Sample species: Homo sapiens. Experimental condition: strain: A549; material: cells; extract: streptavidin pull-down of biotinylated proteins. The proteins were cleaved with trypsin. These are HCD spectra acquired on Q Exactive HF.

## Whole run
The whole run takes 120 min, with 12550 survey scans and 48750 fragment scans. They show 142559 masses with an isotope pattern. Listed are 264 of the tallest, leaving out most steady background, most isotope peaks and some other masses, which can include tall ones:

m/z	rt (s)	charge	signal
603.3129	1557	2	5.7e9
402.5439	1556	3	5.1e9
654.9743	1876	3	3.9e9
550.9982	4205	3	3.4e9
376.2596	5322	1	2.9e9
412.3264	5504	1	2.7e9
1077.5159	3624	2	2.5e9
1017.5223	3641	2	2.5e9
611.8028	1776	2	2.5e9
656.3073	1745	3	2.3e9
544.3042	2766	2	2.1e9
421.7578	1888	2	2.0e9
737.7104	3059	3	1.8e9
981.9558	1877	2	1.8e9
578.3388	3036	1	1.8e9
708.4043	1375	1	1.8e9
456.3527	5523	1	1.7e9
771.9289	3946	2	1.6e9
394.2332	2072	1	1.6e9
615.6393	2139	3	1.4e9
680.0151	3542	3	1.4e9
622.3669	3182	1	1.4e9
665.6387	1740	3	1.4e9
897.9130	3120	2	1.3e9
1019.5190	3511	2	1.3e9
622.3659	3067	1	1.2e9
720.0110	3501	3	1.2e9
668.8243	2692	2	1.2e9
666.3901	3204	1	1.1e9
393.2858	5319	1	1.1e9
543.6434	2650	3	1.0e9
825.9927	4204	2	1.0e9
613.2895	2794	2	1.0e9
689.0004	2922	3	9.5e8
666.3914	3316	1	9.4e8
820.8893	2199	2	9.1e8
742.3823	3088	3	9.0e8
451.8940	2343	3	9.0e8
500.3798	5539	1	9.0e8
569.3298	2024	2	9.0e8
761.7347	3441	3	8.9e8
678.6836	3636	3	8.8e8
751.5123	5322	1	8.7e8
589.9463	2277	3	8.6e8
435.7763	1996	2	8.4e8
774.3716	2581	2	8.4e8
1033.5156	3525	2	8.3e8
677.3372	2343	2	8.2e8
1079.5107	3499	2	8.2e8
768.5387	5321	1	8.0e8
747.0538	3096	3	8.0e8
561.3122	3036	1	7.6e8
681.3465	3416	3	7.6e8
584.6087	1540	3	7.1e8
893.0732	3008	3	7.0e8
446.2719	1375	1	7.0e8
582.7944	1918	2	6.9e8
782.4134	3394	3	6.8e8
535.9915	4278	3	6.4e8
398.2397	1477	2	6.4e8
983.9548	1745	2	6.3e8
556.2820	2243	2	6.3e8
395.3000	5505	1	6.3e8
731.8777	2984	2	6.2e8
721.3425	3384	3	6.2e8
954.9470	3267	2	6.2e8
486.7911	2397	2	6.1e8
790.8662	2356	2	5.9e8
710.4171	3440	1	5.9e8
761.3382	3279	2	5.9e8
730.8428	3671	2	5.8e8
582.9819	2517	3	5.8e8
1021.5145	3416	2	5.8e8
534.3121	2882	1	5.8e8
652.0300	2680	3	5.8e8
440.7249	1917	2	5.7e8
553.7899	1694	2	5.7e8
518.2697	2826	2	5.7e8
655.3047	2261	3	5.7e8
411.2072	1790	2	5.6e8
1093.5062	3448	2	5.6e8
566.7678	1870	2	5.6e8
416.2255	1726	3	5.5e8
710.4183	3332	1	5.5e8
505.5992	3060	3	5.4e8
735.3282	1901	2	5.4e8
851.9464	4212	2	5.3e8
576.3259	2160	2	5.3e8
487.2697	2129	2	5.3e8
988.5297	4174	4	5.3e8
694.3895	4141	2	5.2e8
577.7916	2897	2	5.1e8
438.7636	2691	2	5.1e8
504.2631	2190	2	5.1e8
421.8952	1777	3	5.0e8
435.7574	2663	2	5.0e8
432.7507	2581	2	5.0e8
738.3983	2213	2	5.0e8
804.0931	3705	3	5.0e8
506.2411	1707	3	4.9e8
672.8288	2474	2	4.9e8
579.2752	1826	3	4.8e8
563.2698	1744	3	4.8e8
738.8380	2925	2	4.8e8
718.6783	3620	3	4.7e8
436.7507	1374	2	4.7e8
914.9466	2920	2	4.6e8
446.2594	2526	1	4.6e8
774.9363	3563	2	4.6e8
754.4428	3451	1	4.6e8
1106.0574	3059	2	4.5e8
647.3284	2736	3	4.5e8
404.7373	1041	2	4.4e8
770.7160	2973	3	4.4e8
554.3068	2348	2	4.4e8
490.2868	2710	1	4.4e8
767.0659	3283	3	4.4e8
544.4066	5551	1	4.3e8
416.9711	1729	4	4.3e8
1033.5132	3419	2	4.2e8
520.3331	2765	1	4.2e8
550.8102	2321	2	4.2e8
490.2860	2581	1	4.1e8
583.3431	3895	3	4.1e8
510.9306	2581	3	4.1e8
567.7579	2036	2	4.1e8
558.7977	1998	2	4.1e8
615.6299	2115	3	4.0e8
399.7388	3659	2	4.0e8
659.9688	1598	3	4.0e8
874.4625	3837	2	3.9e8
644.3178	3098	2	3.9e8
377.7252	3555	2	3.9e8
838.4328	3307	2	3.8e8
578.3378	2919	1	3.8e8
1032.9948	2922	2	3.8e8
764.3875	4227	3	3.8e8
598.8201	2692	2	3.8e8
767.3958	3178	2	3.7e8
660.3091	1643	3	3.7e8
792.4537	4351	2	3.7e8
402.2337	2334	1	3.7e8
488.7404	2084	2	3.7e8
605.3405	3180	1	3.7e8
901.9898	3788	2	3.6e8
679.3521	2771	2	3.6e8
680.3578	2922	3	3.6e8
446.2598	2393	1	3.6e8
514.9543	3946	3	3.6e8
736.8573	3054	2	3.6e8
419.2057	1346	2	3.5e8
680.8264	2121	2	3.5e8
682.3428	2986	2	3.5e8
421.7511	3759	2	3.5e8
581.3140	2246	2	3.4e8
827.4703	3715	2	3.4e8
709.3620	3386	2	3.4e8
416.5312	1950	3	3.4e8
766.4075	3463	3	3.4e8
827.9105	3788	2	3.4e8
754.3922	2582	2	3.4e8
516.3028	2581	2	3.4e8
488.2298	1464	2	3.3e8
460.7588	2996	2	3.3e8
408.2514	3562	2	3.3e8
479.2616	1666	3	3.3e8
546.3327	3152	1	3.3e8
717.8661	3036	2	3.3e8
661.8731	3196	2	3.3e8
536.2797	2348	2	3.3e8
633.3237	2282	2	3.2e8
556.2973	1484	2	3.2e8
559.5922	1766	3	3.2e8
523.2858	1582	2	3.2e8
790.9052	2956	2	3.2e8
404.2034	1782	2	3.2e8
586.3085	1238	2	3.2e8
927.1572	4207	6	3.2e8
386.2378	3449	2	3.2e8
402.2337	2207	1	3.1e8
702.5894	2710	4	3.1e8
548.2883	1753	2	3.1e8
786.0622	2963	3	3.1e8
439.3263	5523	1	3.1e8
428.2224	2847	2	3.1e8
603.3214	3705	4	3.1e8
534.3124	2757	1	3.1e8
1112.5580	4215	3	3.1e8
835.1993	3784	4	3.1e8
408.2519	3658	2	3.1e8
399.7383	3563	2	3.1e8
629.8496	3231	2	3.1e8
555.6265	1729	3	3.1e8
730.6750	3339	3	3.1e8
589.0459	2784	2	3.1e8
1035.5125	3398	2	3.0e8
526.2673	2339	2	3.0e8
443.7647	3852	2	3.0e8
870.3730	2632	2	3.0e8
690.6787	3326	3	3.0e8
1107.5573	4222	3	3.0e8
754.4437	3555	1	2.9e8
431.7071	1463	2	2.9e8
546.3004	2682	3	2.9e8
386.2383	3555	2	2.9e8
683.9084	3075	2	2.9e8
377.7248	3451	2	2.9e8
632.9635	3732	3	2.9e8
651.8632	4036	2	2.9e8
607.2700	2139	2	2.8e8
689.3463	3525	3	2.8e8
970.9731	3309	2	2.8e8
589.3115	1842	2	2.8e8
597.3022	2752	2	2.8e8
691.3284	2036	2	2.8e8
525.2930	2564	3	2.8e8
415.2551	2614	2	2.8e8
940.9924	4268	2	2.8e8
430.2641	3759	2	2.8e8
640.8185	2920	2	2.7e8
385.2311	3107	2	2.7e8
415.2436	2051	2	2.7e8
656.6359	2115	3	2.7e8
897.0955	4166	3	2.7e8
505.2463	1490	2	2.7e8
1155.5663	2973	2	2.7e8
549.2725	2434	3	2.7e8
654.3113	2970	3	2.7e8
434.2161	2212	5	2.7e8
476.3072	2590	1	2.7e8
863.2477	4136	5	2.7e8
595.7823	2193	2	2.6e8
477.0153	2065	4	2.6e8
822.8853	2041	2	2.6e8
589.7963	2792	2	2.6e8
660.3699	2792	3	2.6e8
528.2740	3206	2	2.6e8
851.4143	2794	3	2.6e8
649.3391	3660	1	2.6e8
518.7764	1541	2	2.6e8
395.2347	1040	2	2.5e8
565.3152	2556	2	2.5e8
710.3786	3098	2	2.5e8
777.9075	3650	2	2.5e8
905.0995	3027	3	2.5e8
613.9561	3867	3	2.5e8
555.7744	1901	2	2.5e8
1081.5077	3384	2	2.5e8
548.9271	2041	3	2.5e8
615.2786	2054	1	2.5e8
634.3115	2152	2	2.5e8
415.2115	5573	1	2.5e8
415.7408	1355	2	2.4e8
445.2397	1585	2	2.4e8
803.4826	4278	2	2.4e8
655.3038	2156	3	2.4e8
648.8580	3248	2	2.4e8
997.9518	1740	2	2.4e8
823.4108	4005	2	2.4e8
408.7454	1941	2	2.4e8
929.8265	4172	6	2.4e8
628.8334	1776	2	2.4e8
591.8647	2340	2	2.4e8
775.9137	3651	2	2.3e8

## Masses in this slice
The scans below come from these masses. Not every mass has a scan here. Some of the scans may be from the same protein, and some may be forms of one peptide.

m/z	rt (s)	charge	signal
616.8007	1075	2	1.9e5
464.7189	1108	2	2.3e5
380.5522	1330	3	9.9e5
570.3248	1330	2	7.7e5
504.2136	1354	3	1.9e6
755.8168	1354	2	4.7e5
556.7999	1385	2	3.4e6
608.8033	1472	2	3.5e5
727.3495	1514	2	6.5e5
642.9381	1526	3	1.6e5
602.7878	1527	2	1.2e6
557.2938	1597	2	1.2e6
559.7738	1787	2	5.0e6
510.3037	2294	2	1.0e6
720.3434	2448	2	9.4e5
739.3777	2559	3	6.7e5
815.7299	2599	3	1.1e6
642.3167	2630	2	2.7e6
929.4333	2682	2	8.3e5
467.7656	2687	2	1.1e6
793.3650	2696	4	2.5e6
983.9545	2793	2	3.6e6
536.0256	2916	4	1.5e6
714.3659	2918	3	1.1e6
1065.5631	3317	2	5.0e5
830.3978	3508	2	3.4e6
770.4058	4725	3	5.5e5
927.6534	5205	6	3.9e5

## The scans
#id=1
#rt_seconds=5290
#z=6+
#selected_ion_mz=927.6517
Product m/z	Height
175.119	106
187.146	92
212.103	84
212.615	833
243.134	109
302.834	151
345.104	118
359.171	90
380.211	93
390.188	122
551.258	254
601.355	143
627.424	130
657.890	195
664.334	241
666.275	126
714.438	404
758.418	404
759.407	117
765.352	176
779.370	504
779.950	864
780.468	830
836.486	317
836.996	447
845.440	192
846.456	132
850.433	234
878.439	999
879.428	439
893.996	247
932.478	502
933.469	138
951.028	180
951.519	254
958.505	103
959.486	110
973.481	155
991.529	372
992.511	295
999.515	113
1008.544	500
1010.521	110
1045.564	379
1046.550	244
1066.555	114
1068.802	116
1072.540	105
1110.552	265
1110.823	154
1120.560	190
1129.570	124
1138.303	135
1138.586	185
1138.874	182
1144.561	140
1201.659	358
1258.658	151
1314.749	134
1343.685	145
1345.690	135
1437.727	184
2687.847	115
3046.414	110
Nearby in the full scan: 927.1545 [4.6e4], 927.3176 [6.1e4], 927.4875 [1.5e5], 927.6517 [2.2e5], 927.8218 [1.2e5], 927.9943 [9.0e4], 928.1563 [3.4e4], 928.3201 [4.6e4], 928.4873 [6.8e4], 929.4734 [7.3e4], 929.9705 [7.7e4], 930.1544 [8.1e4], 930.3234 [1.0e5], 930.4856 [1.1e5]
Proposed sequence: not identified

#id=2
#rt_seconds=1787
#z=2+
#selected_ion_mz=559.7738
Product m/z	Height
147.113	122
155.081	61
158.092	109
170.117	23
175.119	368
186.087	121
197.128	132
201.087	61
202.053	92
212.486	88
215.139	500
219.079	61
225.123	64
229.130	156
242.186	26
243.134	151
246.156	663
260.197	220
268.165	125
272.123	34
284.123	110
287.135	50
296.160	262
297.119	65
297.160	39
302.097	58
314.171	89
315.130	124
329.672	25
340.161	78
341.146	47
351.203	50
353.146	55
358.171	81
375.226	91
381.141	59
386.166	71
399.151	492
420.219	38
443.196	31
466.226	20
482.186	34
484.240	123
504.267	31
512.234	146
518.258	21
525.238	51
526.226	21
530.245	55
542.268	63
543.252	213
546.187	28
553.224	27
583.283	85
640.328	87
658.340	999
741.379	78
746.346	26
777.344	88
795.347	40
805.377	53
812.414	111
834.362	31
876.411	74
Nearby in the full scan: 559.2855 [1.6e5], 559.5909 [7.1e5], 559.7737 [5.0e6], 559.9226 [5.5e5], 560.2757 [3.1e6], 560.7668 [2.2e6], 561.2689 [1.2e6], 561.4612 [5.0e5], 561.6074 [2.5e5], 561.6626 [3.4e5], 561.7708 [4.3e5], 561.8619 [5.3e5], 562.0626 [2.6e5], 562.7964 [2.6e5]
Proposed sequence: ELAM[+15.9949]PGEDLK
Match probability: 99%
From: Elongation factor Tu, mitochondrial (TUFM, P49411)
Labelled peaks: y6+ (658.340) | a2+ (215.139) | int(PGED) (399.151) | b3-H2O+ (296.160) | y2+ (260.197) | b2+ (243.134) | int(PGEDL) (512.234) | y1+ (147.113) | y8-CH4SO+ (812.414) | int(PGE) (284.123) | y3+ (375.226) | b3+ (314.171) | y6-H2O+ (640.328) | y7-CH4SO+ (741.379) | y8+ (876.411) | b2-H2O+ (225.123) | int(GED) (302.097) | y7+ (805.377) | b8-CH4SO+ (795.347) | y4+ (504.267) | b4-H2O+ (443.196) | y2-H2O+ (242.186) | y6++ (329.672)
Probably mixed in: KFEEEGNPYYSSAR, 3+, precursor 559.59. Ions: y1+ (175.119) | y2+ (246.156) | y4+ (420.219) | y5+ (583.283) | y6+ (746.346) | b7+ (834.362)

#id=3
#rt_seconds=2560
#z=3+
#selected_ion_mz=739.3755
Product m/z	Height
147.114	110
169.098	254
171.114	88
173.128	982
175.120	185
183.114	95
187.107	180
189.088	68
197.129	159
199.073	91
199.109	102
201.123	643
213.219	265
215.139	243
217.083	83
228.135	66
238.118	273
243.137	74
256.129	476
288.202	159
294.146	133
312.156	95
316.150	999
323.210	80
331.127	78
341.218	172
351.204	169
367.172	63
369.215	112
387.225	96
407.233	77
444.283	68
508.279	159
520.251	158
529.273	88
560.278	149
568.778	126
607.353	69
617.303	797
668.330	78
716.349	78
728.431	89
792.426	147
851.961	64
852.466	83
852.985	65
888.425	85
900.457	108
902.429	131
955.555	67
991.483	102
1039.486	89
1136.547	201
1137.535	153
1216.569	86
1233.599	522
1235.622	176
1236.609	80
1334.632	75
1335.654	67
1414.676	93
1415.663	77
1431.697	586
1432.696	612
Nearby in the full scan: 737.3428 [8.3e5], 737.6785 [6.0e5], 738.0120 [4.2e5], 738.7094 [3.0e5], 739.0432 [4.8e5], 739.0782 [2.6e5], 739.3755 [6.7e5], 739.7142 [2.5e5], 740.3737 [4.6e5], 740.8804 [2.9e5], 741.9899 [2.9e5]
Proposed sequence: TVDVPASLPTPPHNNQEELR as its M+2 isotope
Match probability: 99%
From: Histone-lysine N-methyltransferase 2C (KMT2C, Q8NEZ4)
Labelled peaks: b3+ (316.150) | a2+ (173.128) | y10++ (617.303) | b2+ (201.123) | y12+ M+1 (1432.696) | y12+ (1431.697) | y10+ (1233.599) | int(PAS) (256.129) | int(PAS-H2O) (238.118) | int(PA) (169.098) | y9+ (1136.547) | y1+ (175.120) | int(VP) (197.129) | y2+ (288.202) | y8++ (520.251) | y7+ (902.429) | y9++ (568.778) | int(PASL) (369.215) | y16++ (900.457) | int(PT) (199.109) | int(DVP) (312.156) | b2-H2O+ (183.114) | y12-NH3+ (1414.676) | y8+ (1039.486) | int(PT-CO) (171.114) | y10-NH3+ (1216.569) | y12++ (716.349) | y11+ (1334.632)

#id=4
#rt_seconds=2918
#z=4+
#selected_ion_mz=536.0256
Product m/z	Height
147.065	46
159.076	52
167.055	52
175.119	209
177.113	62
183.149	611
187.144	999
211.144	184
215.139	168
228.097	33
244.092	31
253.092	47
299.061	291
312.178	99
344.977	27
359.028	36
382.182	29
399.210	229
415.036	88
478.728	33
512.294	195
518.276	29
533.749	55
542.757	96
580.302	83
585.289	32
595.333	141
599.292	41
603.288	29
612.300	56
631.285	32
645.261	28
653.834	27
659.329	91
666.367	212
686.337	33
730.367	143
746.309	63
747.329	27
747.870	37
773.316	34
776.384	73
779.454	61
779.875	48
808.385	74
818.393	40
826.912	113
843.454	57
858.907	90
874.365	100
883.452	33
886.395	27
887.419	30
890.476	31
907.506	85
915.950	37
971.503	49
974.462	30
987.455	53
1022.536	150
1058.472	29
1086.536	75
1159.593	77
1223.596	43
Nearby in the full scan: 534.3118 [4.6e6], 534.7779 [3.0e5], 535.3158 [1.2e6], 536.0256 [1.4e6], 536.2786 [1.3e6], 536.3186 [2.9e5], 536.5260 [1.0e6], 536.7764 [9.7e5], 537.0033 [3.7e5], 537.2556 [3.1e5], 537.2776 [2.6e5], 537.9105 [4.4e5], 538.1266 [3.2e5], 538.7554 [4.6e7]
Proposed sequence: TLPLTGSTFHDQIAM[+15.9949]LSHR
Match probability: 99%
From: Double-stranded RNA-specific adenosine deaminase (ADAR, P55265)
Labelled peaks: a2+ (187.144) | int(LP-CO) (183.149) | y3+ (399.210) | y6-CH4SO+ (666.367) | y1+ (175.119) | y4+ (512.294) | int(LP) (211.144) | b2+ (215.139) | y9-CH4SO+ (1022.536) | y6+ (730.367) | y5-CH4SO+ (595.333) | y15-CH4SO++ (826.912) | y2+ (312.178) | y5+ (659.329) | y15++ (858.907) | y8-CH4SO+ (907.506) | y10-CH4SO++ (580.302) | y10-CH4SO+ (1159.593) | y9+ (1086.536) | y14++ (808.385) | y14-CH4SO++ (776.384) | y7-CH4SO+ (779.454) | y7+ (843.454) | y10++ (612.300) | int(TG) (159.076) | y8+ (971.503) | y13++ (779.875) | int(HD) (253.092) | y10+ (1223.596) | int(DQ) (244.092) | y3-NH3+ (382.182)

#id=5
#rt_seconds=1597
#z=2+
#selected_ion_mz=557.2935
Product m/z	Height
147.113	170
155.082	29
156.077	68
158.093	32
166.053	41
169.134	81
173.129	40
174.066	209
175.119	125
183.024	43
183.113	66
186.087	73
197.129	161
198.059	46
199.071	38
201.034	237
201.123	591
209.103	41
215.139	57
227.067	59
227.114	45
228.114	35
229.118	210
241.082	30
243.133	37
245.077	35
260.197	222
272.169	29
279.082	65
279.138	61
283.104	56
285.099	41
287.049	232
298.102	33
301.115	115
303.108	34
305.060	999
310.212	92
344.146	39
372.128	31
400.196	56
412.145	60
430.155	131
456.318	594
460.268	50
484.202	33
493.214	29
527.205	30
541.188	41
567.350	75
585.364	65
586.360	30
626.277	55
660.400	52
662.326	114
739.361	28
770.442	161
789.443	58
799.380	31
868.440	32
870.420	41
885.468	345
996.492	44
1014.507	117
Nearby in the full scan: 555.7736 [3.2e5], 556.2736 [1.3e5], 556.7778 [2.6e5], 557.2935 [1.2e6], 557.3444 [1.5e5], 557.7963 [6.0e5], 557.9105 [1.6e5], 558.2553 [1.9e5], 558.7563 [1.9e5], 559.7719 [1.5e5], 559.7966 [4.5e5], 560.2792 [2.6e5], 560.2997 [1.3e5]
Proposed sequence: VEN[+0.9840]GQEPVIK
Match probability: 99%
From: Double-stranded RNA-specific adenosine deaminase (ADAR, P55265)
Labelled peaks: y4+ (456.318) | a2+ (201.123) | y8+ (885.468) | y2+ (260.197) | b2+ (229.118) | y1+ (147.113) | y7+ (770.442) | int(EN[+0.9840]GQ) (430.155) | y9+ (1014.507) | int(N[+0.9840]GQ) (301.115) | int(PVI) (310.212) | y5-H2O+ (567.350) | y5+ (585.364) | y9-H2O+ (996.492) | b3+ (344.146) | y8-NH3+ (868.440)

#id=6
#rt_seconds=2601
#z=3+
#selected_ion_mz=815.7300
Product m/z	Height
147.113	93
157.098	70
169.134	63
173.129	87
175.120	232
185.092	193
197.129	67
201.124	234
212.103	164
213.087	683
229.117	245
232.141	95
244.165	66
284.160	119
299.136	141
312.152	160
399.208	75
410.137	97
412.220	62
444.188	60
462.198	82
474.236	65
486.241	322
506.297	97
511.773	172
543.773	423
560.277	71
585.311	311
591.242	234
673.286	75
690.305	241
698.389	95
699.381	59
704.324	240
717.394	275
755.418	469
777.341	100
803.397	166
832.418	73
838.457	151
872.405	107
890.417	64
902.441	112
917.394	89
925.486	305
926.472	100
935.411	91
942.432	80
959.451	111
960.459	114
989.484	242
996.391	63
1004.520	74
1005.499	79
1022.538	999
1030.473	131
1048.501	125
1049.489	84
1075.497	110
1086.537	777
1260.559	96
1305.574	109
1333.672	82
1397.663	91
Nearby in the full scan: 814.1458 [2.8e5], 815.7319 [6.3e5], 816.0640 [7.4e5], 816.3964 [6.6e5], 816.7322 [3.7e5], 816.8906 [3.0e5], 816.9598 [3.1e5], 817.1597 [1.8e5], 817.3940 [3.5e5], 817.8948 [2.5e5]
Proposed sequence: IPNSYEVSSAPDVPSM[+15.9949]GLVSSHR
Match probability: 99%
From: Histone-lysine N-methyltransferase 2C (KMT2C, Q8NEZ4)
Labelled peaks: y10-CH4SO+ (1022.538) | y10+ (1086.537) | y7+ (755.418) | y10++ (543.773) | y4+ (486.241) | y5+ (585.311) | y9-CH4SO+ (925.486) | y9+ (989.484) | int(PNSYEV) (690.305) | b6+ (704.324) | int(PNSYE) (591.242) | y1+ (175.120) | y10-CH4SO++ (511.773) | b7+ (803.397) | y8-CH4SO+ (838.457) | int(PNS) (299.136) | b10-H2O+ (1030.473) | b10+ (1048.501) | int(VPS) (284.160) | b9-H2O+ M+1 (960.459) | y8+ (902.441) | b9-H2O+ (959.451) | b8-H2O+ (872.405) | b12+ (1260.559) | y6+ (698.389) | y13+ (1397.663) | int(PNSY) (462.198) | y3+ (399.208) | b8+ (890.417) | b4+ (412.220)

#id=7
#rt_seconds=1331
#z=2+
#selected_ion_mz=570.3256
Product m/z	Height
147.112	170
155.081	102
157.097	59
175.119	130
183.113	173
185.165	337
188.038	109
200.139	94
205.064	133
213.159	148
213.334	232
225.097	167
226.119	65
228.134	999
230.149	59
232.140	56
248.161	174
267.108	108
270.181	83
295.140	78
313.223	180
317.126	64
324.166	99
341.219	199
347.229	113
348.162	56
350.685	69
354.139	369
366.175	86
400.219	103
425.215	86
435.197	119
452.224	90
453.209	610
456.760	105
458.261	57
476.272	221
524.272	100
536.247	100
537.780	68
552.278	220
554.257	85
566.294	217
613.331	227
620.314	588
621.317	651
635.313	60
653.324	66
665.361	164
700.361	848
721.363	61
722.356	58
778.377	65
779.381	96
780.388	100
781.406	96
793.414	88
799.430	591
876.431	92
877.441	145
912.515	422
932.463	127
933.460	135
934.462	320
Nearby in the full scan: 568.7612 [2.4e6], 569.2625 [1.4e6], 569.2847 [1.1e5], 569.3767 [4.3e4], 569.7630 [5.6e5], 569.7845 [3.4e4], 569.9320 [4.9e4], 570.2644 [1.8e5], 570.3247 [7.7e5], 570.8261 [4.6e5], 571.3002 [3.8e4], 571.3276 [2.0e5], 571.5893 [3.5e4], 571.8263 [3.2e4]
Proposed sequence: AGVLVSHEVTK
Match probability: 99%
From: Histone-lysine N-methyltransferase 2C (KMT2C, Q8NEZ4)
Labelled peaks: b3+ (228.134) | y6+ (700.361) | int(VSHE) (453.209) | y7+ (799.430) | y8+ (912.515) | int(SHE) (354.139) | y5+ (613.331) | y4+ (476.272) | b4+ (341.219) | a4+ (313.223) | y2+ (248.161) | y1+ (147.112) | y3+ (347.229) | y8++ (456.760) | y7++ (400.219) | int(VSH) (324.166) | a3+ (200.139) | b8+ (793.414) | int(HEV) (366.175) | int(GVL) (270.181) | y6++ (350.685) | y2-H2O+ (230.149) | y4-H2O+ (458.261)
Probably mixed in: GM[+15.9949]GPGTPAGYGR, 2+, precursor 568.76. Ions: y1+ (175.119) | b2+ (205.064) | y2+ (232.140) | y4+ (452.224) | y6+ (620.314) | y7+ (721.363) | y10+ (932.463)

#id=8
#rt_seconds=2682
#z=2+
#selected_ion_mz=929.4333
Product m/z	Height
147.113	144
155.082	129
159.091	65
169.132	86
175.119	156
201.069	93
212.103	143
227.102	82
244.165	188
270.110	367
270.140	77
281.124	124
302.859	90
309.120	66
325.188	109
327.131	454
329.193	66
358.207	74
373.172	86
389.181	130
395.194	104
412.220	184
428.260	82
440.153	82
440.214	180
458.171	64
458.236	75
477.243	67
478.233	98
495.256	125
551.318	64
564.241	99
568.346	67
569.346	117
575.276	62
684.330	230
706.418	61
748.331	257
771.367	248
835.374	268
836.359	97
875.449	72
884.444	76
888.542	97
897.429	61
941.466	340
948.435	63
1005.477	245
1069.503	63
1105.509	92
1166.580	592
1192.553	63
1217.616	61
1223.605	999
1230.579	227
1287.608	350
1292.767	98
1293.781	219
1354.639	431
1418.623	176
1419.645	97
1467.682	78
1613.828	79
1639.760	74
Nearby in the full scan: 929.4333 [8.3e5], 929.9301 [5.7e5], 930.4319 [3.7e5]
Proposed sequence: GPGDLMGPQGLSPEEM[+15.9949]AR
Match probability: 90%
From: B-cell CLL/lymphoma 9-like protein (BCL9L, Q86UU0)
Labelled peaks: y12-CH4SO+ (1223.605) | y11-CH4SO+ (1166.580) | b4+ (327.131) | y13-CH4SO+ (1354.639) | int(PGD) (270.110) | y12+ (1287.608) | y9-CH4SO+ (941.466) | y6+ (748.331) | y7-CH4SO+ (771.367) | y9+ (1005.477) | y6-CH4SO+ (684.330) | y11+ (1230.579) | a5+ (412.220) | b5+ (440.214) | y1+ (175.119) | b3+ (212.103) | b2+ (155.082) | b9-NH3+ (836.359) | y8-CH4SO+ (884.444) | y4-CH4SO+ (458.236) | y3-CH4SO+ (329.193) | b4-H2O+ (309.120) | y8+ (948.435) | prec-CH4SO++ (897.429)

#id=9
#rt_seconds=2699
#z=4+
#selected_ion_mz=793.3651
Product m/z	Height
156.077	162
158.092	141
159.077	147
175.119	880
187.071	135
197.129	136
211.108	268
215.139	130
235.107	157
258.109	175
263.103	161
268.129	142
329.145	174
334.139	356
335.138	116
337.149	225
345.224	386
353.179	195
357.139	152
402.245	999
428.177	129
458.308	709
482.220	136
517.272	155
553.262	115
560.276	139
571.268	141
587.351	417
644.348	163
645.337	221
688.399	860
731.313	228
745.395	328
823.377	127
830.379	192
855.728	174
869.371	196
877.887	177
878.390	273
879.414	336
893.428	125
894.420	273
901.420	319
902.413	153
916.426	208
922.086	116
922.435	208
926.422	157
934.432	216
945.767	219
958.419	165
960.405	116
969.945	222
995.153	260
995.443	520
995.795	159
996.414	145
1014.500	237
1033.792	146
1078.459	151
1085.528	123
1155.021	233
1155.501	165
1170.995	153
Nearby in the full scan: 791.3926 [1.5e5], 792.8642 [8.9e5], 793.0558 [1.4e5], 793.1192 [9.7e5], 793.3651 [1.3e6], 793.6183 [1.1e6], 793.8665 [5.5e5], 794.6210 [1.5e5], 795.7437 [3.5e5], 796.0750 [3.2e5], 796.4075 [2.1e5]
Proposed sequence: no reliable match

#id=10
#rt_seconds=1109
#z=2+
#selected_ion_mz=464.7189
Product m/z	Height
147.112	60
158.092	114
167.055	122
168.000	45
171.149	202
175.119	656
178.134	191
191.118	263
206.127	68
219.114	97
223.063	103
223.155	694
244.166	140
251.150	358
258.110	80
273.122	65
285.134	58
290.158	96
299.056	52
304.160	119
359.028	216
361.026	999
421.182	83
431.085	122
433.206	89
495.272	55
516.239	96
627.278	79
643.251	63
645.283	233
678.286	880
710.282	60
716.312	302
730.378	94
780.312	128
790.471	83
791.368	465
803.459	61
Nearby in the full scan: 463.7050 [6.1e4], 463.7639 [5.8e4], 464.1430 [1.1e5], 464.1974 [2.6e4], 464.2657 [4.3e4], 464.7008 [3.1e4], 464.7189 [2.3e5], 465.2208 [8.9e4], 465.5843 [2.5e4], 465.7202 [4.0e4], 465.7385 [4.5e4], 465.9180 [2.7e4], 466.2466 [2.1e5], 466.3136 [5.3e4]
Proposed sequence: HLGAEMDR
Match probability: 95%
From: Histone-lysine N-methyltransferase 2C (KMT2C, Q8NEZ4)
Labelled peaks: y6+ (678.286) | a2+ (223.155) | y1+ (175.119) | y7+ (791.368) | b2+ (251.150) | y1-NH3+ (158.092) | b3-H2O+ (290.158) | y3+ (421.182) | int(GAE) (258.110) | y2-NH3+ (273.122)

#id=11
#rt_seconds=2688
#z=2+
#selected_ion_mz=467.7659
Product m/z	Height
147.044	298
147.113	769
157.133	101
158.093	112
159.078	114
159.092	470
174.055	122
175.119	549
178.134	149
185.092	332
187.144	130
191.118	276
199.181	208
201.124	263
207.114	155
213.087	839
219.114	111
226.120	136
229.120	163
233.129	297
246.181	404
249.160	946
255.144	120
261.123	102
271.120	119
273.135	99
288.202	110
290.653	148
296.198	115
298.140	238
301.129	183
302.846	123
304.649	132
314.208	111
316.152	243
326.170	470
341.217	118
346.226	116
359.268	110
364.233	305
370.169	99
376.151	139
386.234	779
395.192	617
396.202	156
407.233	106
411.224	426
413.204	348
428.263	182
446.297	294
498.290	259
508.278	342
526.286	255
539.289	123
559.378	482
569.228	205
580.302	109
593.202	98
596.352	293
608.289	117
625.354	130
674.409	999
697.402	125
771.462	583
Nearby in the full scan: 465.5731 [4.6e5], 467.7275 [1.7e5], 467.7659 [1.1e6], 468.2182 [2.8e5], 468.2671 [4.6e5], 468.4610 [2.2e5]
Proposed sequence: YPDLSLVK
Match probability: 99%
From: Histone-lysine N-methyltransferase 2C (KMT2C, Q8NEZ4)
Labelled peaks: y6+ (674.409) | y7++ (386.234) | y1+ (147.113) | y7+ (771.462) | y5+ (559.378) | int(PDL) (326.170) | y2+ (246.181) | int(PDLS) (413.204) | a2+ (233.129) | y4+ (446.297) | int(PDLSL) (526.286) | int(DLS) (316.152) | int(DLS-H2O) (298.140) | b3+ (376.151) | int(PDLSLV) (625.354) | int(LSL-H2O) (296.198) | int(LSL) (314.208) | y3+ (359.268) | b2+ (261.123)

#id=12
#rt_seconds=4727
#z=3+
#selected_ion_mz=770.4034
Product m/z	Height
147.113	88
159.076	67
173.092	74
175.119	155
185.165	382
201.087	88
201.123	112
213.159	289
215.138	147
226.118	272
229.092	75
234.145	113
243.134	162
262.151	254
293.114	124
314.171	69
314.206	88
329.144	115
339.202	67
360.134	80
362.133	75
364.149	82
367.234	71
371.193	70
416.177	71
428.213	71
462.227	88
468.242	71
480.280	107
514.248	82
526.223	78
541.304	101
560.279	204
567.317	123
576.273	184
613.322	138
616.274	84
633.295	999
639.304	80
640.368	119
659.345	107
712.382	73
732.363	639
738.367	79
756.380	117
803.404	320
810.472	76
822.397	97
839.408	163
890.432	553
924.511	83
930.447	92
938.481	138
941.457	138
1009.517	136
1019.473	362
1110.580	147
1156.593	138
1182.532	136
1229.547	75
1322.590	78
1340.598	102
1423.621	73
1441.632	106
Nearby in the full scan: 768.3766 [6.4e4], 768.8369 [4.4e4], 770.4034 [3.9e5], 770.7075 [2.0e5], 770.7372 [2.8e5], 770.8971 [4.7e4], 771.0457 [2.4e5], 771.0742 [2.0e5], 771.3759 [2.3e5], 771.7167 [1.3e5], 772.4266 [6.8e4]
Proposed sequence: LEAEAVVNDVLFAVNNMFVSK
Match probability: 99%
From: GSK3B-interacting protein (GSKIP, Q9P0R6)
Labelled peaks: y7+ (839.408) | b2+ (243.134) | a2+ (215.138) | b9+ (941.457) | y8+ (938.481) | b6+ (613.322) | y10+ (1156.593) | y9+ (1009.517) | y2+ (234.145) | y4+ (480.280) | y7-NH3+ (822.397) | y1+ (147.113) | b5+ (514.248) | b7+ (712.382) | b3+ (314.171)

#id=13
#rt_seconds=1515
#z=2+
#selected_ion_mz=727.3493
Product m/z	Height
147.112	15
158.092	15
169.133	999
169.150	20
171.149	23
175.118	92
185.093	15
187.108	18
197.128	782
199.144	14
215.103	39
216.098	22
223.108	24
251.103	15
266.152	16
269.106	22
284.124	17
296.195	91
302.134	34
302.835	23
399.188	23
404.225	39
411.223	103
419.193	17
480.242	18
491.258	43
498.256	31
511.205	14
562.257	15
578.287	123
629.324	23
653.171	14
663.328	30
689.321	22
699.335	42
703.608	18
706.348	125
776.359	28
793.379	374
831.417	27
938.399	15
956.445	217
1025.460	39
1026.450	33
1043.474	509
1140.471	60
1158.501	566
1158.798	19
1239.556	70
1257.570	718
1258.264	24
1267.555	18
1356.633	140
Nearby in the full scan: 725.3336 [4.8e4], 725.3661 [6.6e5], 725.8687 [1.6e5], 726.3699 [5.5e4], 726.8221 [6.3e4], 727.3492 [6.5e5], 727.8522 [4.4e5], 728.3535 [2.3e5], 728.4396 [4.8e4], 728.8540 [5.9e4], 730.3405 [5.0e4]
Proposed sequence: PVVDSYSQSSGTAR
Match probability: 99%
From: Histone-lysine N-methyltransferase 2C (KMT2C, Q8NEZ4)
Labelled peaks: a2+ (169.133) | b2+ (197.128) | y12+ (1257.570) | y11+ (1158.501) | y10+ (1043.474) | y8+ (793.379) | y9+ (956.445) | y13+ (1356.633) | y7+ (706.348) | y6+ (578.287) | b4+ (411.223) | y1+ (175.118) | b3+ (296.195) | y12-H2O+ (1239.556) | y5+ (491.258) | y4+ (404.225) | y10-H2O+ (1025.460) | int(VD) (215.103) | int(VDS) (302.134) | y10-NH3+ (1026.450) | b5+ (498.256) | y8-NH3+ (776.359) | int(SY-CO) (223.108) | int(VV-CO) (171.149) | int(SQ) (216.098) | y7-NH3+ (689.321) | b5-H2O+ (480.242) | int(VD-CO) (187.108) | int(VDS-H2O) (284.124) | y1-NH3+ (158.092) | int(SY) (251.103) | int(VV) (199.144)

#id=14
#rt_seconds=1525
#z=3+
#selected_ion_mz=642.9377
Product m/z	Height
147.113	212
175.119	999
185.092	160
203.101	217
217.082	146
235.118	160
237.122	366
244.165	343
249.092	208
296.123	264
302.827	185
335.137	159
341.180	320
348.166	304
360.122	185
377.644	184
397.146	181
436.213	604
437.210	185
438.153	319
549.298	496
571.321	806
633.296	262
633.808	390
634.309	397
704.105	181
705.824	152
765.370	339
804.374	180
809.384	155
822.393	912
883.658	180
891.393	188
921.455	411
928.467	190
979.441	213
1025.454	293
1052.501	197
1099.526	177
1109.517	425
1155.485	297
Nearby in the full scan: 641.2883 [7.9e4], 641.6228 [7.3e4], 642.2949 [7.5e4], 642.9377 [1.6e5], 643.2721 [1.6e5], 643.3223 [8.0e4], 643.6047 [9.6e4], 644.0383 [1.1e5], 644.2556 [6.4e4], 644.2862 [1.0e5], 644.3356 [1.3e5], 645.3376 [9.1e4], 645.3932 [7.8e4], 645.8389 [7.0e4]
Proposed sequence: M[+15.9949]EM[+15.9949]EQHGMVGSEISSSR
Match probability: 98%
From: Histone-lysine N-methyltransferase 2C (KMT2C, Q8NEZ4)
Labelled peaks: y1+ (175.119) | y8+ (822.393) | y4+ (436.213) | y5+ (549.298) | y11+ (1109.517) | y9+ (921.455) | y7+ (765.370) | b7++ (438.153) | a2+ (249.092) | y10+ (1052.501) | b3-CH4SO+ (360.122) | y8-H2O+ (804.374) | int(SE) (217.082)

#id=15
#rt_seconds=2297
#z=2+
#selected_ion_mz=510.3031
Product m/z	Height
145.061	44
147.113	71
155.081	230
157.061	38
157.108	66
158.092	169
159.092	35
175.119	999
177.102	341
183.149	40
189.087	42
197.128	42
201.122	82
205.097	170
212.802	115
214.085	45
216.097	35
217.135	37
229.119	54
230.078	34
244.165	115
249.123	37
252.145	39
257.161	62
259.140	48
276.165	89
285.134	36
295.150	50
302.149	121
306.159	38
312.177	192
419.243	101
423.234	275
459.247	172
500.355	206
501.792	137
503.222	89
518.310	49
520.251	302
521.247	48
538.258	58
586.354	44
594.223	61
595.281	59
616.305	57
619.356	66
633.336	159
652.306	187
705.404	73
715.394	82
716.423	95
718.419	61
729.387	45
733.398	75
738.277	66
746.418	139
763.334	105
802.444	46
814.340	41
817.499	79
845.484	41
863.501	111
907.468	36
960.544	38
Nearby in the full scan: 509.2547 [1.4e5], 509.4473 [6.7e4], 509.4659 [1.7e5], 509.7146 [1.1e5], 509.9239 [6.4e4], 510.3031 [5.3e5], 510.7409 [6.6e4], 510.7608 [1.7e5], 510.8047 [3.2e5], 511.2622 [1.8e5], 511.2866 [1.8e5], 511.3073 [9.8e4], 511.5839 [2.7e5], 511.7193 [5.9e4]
Proposed sequence: YKNNILVR
Match probability: 95%
From: Junctophilin-1 (JPH1, Q9HDC5)
Labelled peaks: y1+ (175.119) | b4+ (520.251) | y4+ (500.355) | y1-NH3+ (158.092) | b5+ (633.336) | b6+ (746.418) | prec-NH3++ (501.792) | b4-NH3+ (503.222) | y1-H2O+ (157.108) | y2-NH3+ (257.161) | a6+ (718.419) | b5-NH3+ (616.305) | b6-NH3+ (729.387) | b7+ (845.484)

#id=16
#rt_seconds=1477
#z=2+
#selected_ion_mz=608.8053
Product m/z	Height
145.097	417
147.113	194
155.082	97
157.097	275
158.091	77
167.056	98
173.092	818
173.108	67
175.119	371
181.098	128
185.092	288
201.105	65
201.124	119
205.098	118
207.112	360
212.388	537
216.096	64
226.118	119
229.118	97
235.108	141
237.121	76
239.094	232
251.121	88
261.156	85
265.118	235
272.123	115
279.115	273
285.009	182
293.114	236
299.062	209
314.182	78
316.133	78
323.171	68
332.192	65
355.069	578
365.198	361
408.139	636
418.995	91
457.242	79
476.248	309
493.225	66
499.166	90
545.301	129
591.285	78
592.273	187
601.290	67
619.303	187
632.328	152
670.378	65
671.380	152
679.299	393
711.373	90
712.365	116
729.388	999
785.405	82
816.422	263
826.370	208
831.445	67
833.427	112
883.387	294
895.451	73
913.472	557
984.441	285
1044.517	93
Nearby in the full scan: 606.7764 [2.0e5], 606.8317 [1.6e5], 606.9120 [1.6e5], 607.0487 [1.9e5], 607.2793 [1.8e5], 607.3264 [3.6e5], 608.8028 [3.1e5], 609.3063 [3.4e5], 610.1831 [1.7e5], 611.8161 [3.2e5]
Proposed sequence: TAMPSPGVSQNK
Match probability: 99%
From: B-cell CLL/lymphoma 9-like protein (BCL9L, Q86UU0)
Labelled peaks: y7+ (729.388) | b2+ (173.092) | y9+ (913.472) | a2+ (145.097) | y7++ (365.198) | y4+ (476.248) | y8+ (816.422) | y1+ (147.113) | y7-NH3+ (712.365) | b2-H2O+ (155.082) | y10+ (1044.517) | y7-H2O+ (711.373) | y2+ (261.156) | y9++ (457.242) | int(MPS) (316.133)
Probably mixed in: AYTGFSSNSER, 2+, precursor 609.77. Ions: y1+ (175.119) | b2+ (235.108) | y6+ (679.299) | y7+ (826.370) | y8+ (883.387) | y9+ (984.441)

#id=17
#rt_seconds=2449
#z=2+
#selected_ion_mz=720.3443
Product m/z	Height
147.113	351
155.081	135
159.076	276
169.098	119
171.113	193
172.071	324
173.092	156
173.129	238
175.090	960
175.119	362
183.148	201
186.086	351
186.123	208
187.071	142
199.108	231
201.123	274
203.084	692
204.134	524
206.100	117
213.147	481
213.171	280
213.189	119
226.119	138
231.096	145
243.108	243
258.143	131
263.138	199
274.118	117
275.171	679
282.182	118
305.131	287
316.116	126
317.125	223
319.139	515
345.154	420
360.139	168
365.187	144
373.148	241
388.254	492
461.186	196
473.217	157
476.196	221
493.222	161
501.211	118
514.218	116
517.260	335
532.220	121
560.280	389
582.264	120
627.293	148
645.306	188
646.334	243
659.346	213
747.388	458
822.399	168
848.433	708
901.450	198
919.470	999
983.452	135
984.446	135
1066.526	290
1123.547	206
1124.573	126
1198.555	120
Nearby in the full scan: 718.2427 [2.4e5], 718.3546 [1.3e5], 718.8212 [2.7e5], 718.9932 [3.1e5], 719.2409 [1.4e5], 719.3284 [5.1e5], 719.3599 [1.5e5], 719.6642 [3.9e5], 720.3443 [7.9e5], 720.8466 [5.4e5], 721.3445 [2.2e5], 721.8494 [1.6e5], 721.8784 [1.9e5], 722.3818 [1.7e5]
Proposed sequence: MANGFATTEELAGK
Match probability: 99%
From: Histone-lysine N-methyltransferase 2C (KMT2C, Q8NEZ4)
Labelled peaks: y9+ (919.470) | a2+ (175.090) | y8+ (848.433) | b2+ (203.084) | y3+ (275.171) | y2+ (204.134) | int(NGF) (319.139) | y4+ (388.254) | y7+ (747.388) | y1+ (147.113) | int(AN) (186.086) | int(NG) (172.071) | y10+ (1066.526) | int(ANG) (243.108) | y6+ (646.334) | b3+ (317.125) | y2-H2O+ (186.123) | y11+ (1123.547) | y9-H2O+ (901.450) | int(TTEE) (461.186) | int(TEE) (360.139) | int(AT) (173.092) | int(TE) (231.096) | y7-H2O++ (365.187) | int(AT-H2O) (155.081) | y3-NH3+ (258.143)

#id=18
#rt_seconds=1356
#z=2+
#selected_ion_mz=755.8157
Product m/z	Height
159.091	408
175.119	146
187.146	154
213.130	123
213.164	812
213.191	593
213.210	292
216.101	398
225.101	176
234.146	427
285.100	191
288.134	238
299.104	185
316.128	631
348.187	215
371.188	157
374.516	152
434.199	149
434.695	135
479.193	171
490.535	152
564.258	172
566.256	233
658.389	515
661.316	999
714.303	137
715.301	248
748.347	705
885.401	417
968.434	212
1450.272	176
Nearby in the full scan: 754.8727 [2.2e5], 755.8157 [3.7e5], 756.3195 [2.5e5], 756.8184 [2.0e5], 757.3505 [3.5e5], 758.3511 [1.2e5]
Proposed sequence: WEYM[+15.9949]HSPSENSK
Match probability: 99%
From: Oxygen-dependent coproporphyrinogen-III oxidase, mitochondrial (CPOX, P36551)
Labelled peaks: y6+ (661.316) | y7+ (748.347) | b2+ (316.128) | y2+ (234.146) | y8+ (885.401) | immonium W (159.091) | a2+ (288.134) | y3+ (348.187) | int(M[+15.9949]H) (285.100) | y5+ (564.258) | b3+ (479.193) | y8-H2O++ (434.199) | y8-NH3++ (434.695)

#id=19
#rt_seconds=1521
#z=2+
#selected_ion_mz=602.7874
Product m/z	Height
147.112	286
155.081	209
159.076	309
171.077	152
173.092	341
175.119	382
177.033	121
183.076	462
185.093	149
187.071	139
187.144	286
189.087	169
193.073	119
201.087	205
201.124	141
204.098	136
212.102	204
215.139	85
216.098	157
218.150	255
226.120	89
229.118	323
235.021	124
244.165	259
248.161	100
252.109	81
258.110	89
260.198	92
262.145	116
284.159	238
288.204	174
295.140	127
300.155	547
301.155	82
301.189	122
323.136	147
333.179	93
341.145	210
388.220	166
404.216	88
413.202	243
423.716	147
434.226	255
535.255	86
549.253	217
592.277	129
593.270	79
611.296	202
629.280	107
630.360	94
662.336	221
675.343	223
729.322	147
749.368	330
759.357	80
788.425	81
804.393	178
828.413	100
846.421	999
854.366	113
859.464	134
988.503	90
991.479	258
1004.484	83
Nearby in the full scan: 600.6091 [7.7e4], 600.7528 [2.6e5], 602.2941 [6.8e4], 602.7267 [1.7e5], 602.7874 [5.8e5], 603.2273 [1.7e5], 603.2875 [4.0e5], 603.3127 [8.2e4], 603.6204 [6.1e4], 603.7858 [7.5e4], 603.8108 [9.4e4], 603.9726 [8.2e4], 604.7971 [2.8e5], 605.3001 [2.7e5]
Proposed sequence: EAGTPSLDSEAK
Match probability: 99%
From: B-cell CLL/lymphoma 9-like protein (BCL9L, Q86UU0)
Labelled peaks: y8+ (846.421) | b2-H2O+ (183.076) | a2+ (173.092) | y7+ (749.368) | y1+ (147.112) | y4+ (434.226) | y2+ (218.150) | int(PSLD) (413.202) | y6+ (662.336) | y5+ (549.253) | b4-H2O+ (341.145) | b2+ (201.087) | y8++ (423.716) | y2-NH3+ (201.124) | int(PSLDSE) (629.280) | y8-H2O+ (828.413) | b3+ (258.110) | y10+ (1004.484)

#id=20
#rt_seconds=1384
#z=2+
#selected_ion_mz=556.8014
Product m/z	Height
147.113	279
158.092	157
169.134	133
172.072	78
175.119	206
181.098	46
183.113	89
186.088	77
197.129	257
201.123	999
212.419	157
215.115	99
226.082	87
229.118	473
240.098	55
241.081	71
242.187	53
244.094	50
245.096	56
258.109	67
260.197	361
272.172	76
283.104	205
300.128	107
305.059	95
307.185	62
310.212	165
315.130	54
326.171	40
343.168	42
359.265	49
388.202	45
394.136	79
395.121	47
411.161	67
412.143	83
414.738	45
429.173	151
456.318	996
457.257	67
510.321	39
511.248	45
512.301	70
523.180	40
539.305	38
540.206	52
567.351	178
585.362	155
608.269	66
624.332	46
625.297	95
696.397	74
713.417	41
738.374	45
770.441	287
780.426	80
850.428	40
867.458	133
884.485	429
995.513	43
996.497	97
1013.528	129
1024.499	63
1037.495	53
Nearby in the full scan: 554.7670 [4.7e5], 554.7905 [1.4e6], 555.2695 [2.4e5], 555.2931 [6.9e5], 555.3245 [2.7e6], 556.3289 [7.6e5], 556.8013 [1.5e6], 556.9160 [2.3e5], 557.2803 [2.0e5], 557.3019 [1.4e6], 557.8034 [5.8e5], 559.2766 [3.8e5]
Relative to scan 5, the neutral mass is about 0.98 Da lighter. Shared peaks include that scan's b2+, y1+, y2+, y4+, y5+ and y7+. Moved by the same mass: that scan's y8+ to 884.485, y9+ to 1013.528.
Proposed sequence: VENGQEPVIK
Match probability: 99%
From: Double-stranded RNA-specific adenosine deaminase (ADAR, P55265)
Labelled peaks: a2+ (201.123) | y4+ (456.318) | b2+ (229.118) | y8+ (884.485) | y2+ (260.197) | y7+ (770.441) | y1+ (147.113) | int(PV) (197.129) | y5-H2O+ (567.351) | int(PVI) (310.212) | int(GQ-CO) (158.092) | y5+ (585.362) | int(ENGQ) (429.173) | int(PV-CO) (169.134) | y8-NH3+ (867.458) | y9+ (1013.528) | int(NGQ) (300.128) | y9-NH3+ (996.497) | int(EN-H2O) (226.082) | int(NG) (172.072) | int(GQ) (186.088) | y6-NH3+ (696.397) | int(QE) (258.109) | int(QE-H2O) (240.098) | int(GQE) (315.130) | y2-H2O+ (242.187) | int(EN) (244.094) | y3+ (359.265) | y9-H2O+ (995.513) | y6+ (713.417) | int(EPV) (326.171)

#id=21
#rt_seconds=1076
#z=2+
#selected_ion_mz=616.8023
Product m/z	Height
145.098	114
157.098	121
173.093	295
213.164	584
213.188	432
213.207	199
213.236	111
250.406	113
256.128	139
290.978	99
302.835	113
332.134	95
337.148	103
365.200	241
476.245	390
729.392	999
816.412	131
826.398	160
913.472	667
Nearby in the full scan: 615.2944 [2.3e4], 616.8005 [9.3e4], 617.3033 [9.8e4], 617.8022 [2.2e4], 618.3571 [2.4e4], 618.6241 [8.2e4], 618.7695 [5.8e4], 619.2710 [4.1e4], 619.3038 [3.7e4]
Against scan 16, this peptide measures about 15.99 Da heavier. Recurring here: scan 16's b2+, y4+, y7+, y7++, y8+ and y9+.
Proposed sequence: TAM[+15.9949]PSPGVSQNK
Match probability: 90%
From: B-cell CLL/lymphoma 9-like protein (BCL9L, Q86UU0)
Labelled peaks: y7+ (729.392) | y9+ (913.472) | y4+ (476.245) | b2+ (173.093) | y7++ (365.200) | b3-CH4SO+ (256.128) | y8+ (816.412) | int(GV) (157.098) | a2+ (145.098)

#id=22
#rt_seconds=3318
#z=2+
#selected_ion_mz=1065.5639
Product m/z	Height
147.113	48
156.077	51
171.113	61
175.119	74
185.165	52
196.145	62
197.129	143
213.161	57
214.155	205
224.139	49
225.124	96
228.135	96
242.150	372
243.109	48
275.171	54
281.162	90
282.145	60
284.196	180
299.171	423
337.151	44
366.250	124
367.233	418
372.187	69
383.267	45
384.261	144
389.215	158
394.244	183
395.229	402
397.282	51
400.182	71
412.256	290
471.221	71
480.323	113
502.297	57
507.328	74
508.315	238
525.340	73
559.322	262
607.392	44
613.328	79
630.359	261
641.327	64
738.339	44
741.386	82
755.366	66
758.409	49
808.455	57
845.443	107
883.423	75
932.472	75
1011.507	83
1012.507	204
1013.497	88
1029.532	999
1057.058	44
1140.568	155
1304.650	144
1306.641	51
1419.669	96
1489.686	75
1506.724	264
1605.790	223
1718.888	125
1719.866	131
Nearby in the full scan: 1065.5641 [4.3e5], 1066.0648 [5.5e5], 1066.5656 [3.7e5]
Proposed sequence: QLGIIVSDFQPSSQAGLNQK
Match probability: 99%
From: Mediator of RNA polymerase II transcription subunit 10 (MED10, Q9BTT4)
Labelled peaks: y10+ (1029.532) | b3+ (299.171) | b4-NH3+ (395.229) | b2+ (242.150) | b4+ (412.256) | y14+ (1506.724) | y5+ (559.322) | y6+ (630.359) | b5-NH3+ (508.315) | y15+ (1605.790) | a2+ (214.155) | y10-NH3+ (1012.507) | b4-H2O+ (394.244) | int(LGI) (284.196) | y3+ (389.215) | y11-NH3+ (1140.568) | y12+ (1304.650) | a4+ (384.261) | y16+ (1718.888) | y8+ (845.443) | y13+ (1419.669) | int(LN) (228.135) | b2-NH3+ (225.124) | b3-H2O+ (281.162) | y10-H2O+ (1011.507) | y7-NH3+ (741.386) | y6-NH3+ (613.328) | y9+ (932.472) | y14-NH3+ (1489.686) | b5-H2O+ (507.328) | b5+ (525.340) | int(QPSS) (400.182) | int(PSSQA) (471.221) | y3-NH3+ (372.187) | int(LG) (171.113) | b3-NH3+ (282.145) | b8-H2O+ (808.455) | y4+ (502.297) | int(IV) (213.161) | y2+ (275.171) | int(IV-CO) (185.165) | int(LGII) (397.282) | y7+ (758.409) | b2-H2O+ (224.139) | y1+ (147.113) | int(NQ) (243.109) | int(GIIV) (383.267) | b6-NH3+ (607.392) | prec-NH3++ (1057.058)

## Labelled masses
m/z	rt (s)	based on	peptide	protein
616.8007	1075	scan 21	TAM[+15.9949]PSPGVSQNK	BCL9L
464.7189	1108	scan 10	HLGAEMDR	KMT2C
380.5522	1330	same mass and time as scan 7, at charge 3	AGVLVSHEVTK	KMT2C
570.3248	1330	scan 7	AGVLVSHEVTK	KMT2C
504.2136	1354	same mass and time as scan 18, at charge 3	WEYM[+15.9949]HSPSENSK	CPOX
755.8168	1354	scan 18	WEYM[+15.9949]HSPSENSK	CPOX
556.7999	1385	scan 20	VENGQEPVIK	ADAR
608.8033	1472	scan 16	TAMPSPGVSQNK	BCL9L
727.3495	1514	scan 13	PVVDSYSQSSGTAR	KMT2C
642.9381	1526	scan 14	M[+15.9949]EM[+15.9949]EQHGMVGSEISSSR	KMT2C
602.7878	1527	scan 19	EAGTPSLDSEAK	BCL9L
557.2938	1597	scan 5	VEN[+0.9840]GQEPVIK	ADAR
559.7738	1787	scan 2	ELAM[+15.9949]PGEDLK	TUFM
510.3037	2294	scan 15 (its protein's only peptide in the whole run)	YKNNILVR	JPH1 (rests on one peptide)
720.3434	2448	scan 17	MANGFATTEELAGK	KMT2C
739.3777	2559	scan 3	TVDVPASLPTPPHNNQEELR as its M+2 isotope	KMT2C
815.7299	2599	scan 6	IPNSYEVSSAPDVPSM[+15.9949]GLVSSHR	KMT2C
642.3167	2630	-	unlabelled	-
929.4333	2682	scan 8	GPGDLMGPQGLSPEEM[+15.9949]AR	BCL9L
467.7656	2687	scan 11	YPDLSLVK	KMT2C
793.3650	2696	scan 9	unlabelled	-
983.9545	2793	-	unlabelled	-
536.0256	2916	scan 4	TLPLTGSTFHDQIAM[+15.9949]LSHR	ADAR
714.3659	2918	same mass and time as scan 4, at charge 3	TLPLTGSTFHDQIAM[+15.9949]LSHR	ADAR
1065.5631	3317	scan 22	QLGIIVSDFQPSSQAGLNQK	MED10
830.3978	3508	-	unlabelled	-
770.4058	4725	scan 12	LEAEAVVNDVLFAVNNMFVSK	GSKIP
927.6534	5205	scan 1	unlabelled	-

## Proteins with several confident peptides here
- Scans 3, 6, 7, 10, 11, 13, 14 and 17: 8 peptides of Histone-lysine N-methyltransferase 2C (KMT2C, Q8NEZ4). These scans cover residues 519-526, 2140-2153, 3429-3445, 3916-3940, 3968-3987, 4018-4025 and 4109-4131 of its 4911 residues.
- Scans 4, 5 and 20: 2 peptides of Double-stranded RNA-specific adenosine deaminase (ADAR, P55265). These scans cover residues 409-418 and 832-850 of its 1226 residues.
- Scans 8, 16, 19 and 21: 3 peptides of B-cell CLL/lymphoma 9-like protein (BCL9L, Q86UU0). These scans cover residues 126-137, 802-819 and 1013-1024 of its 1499 residues.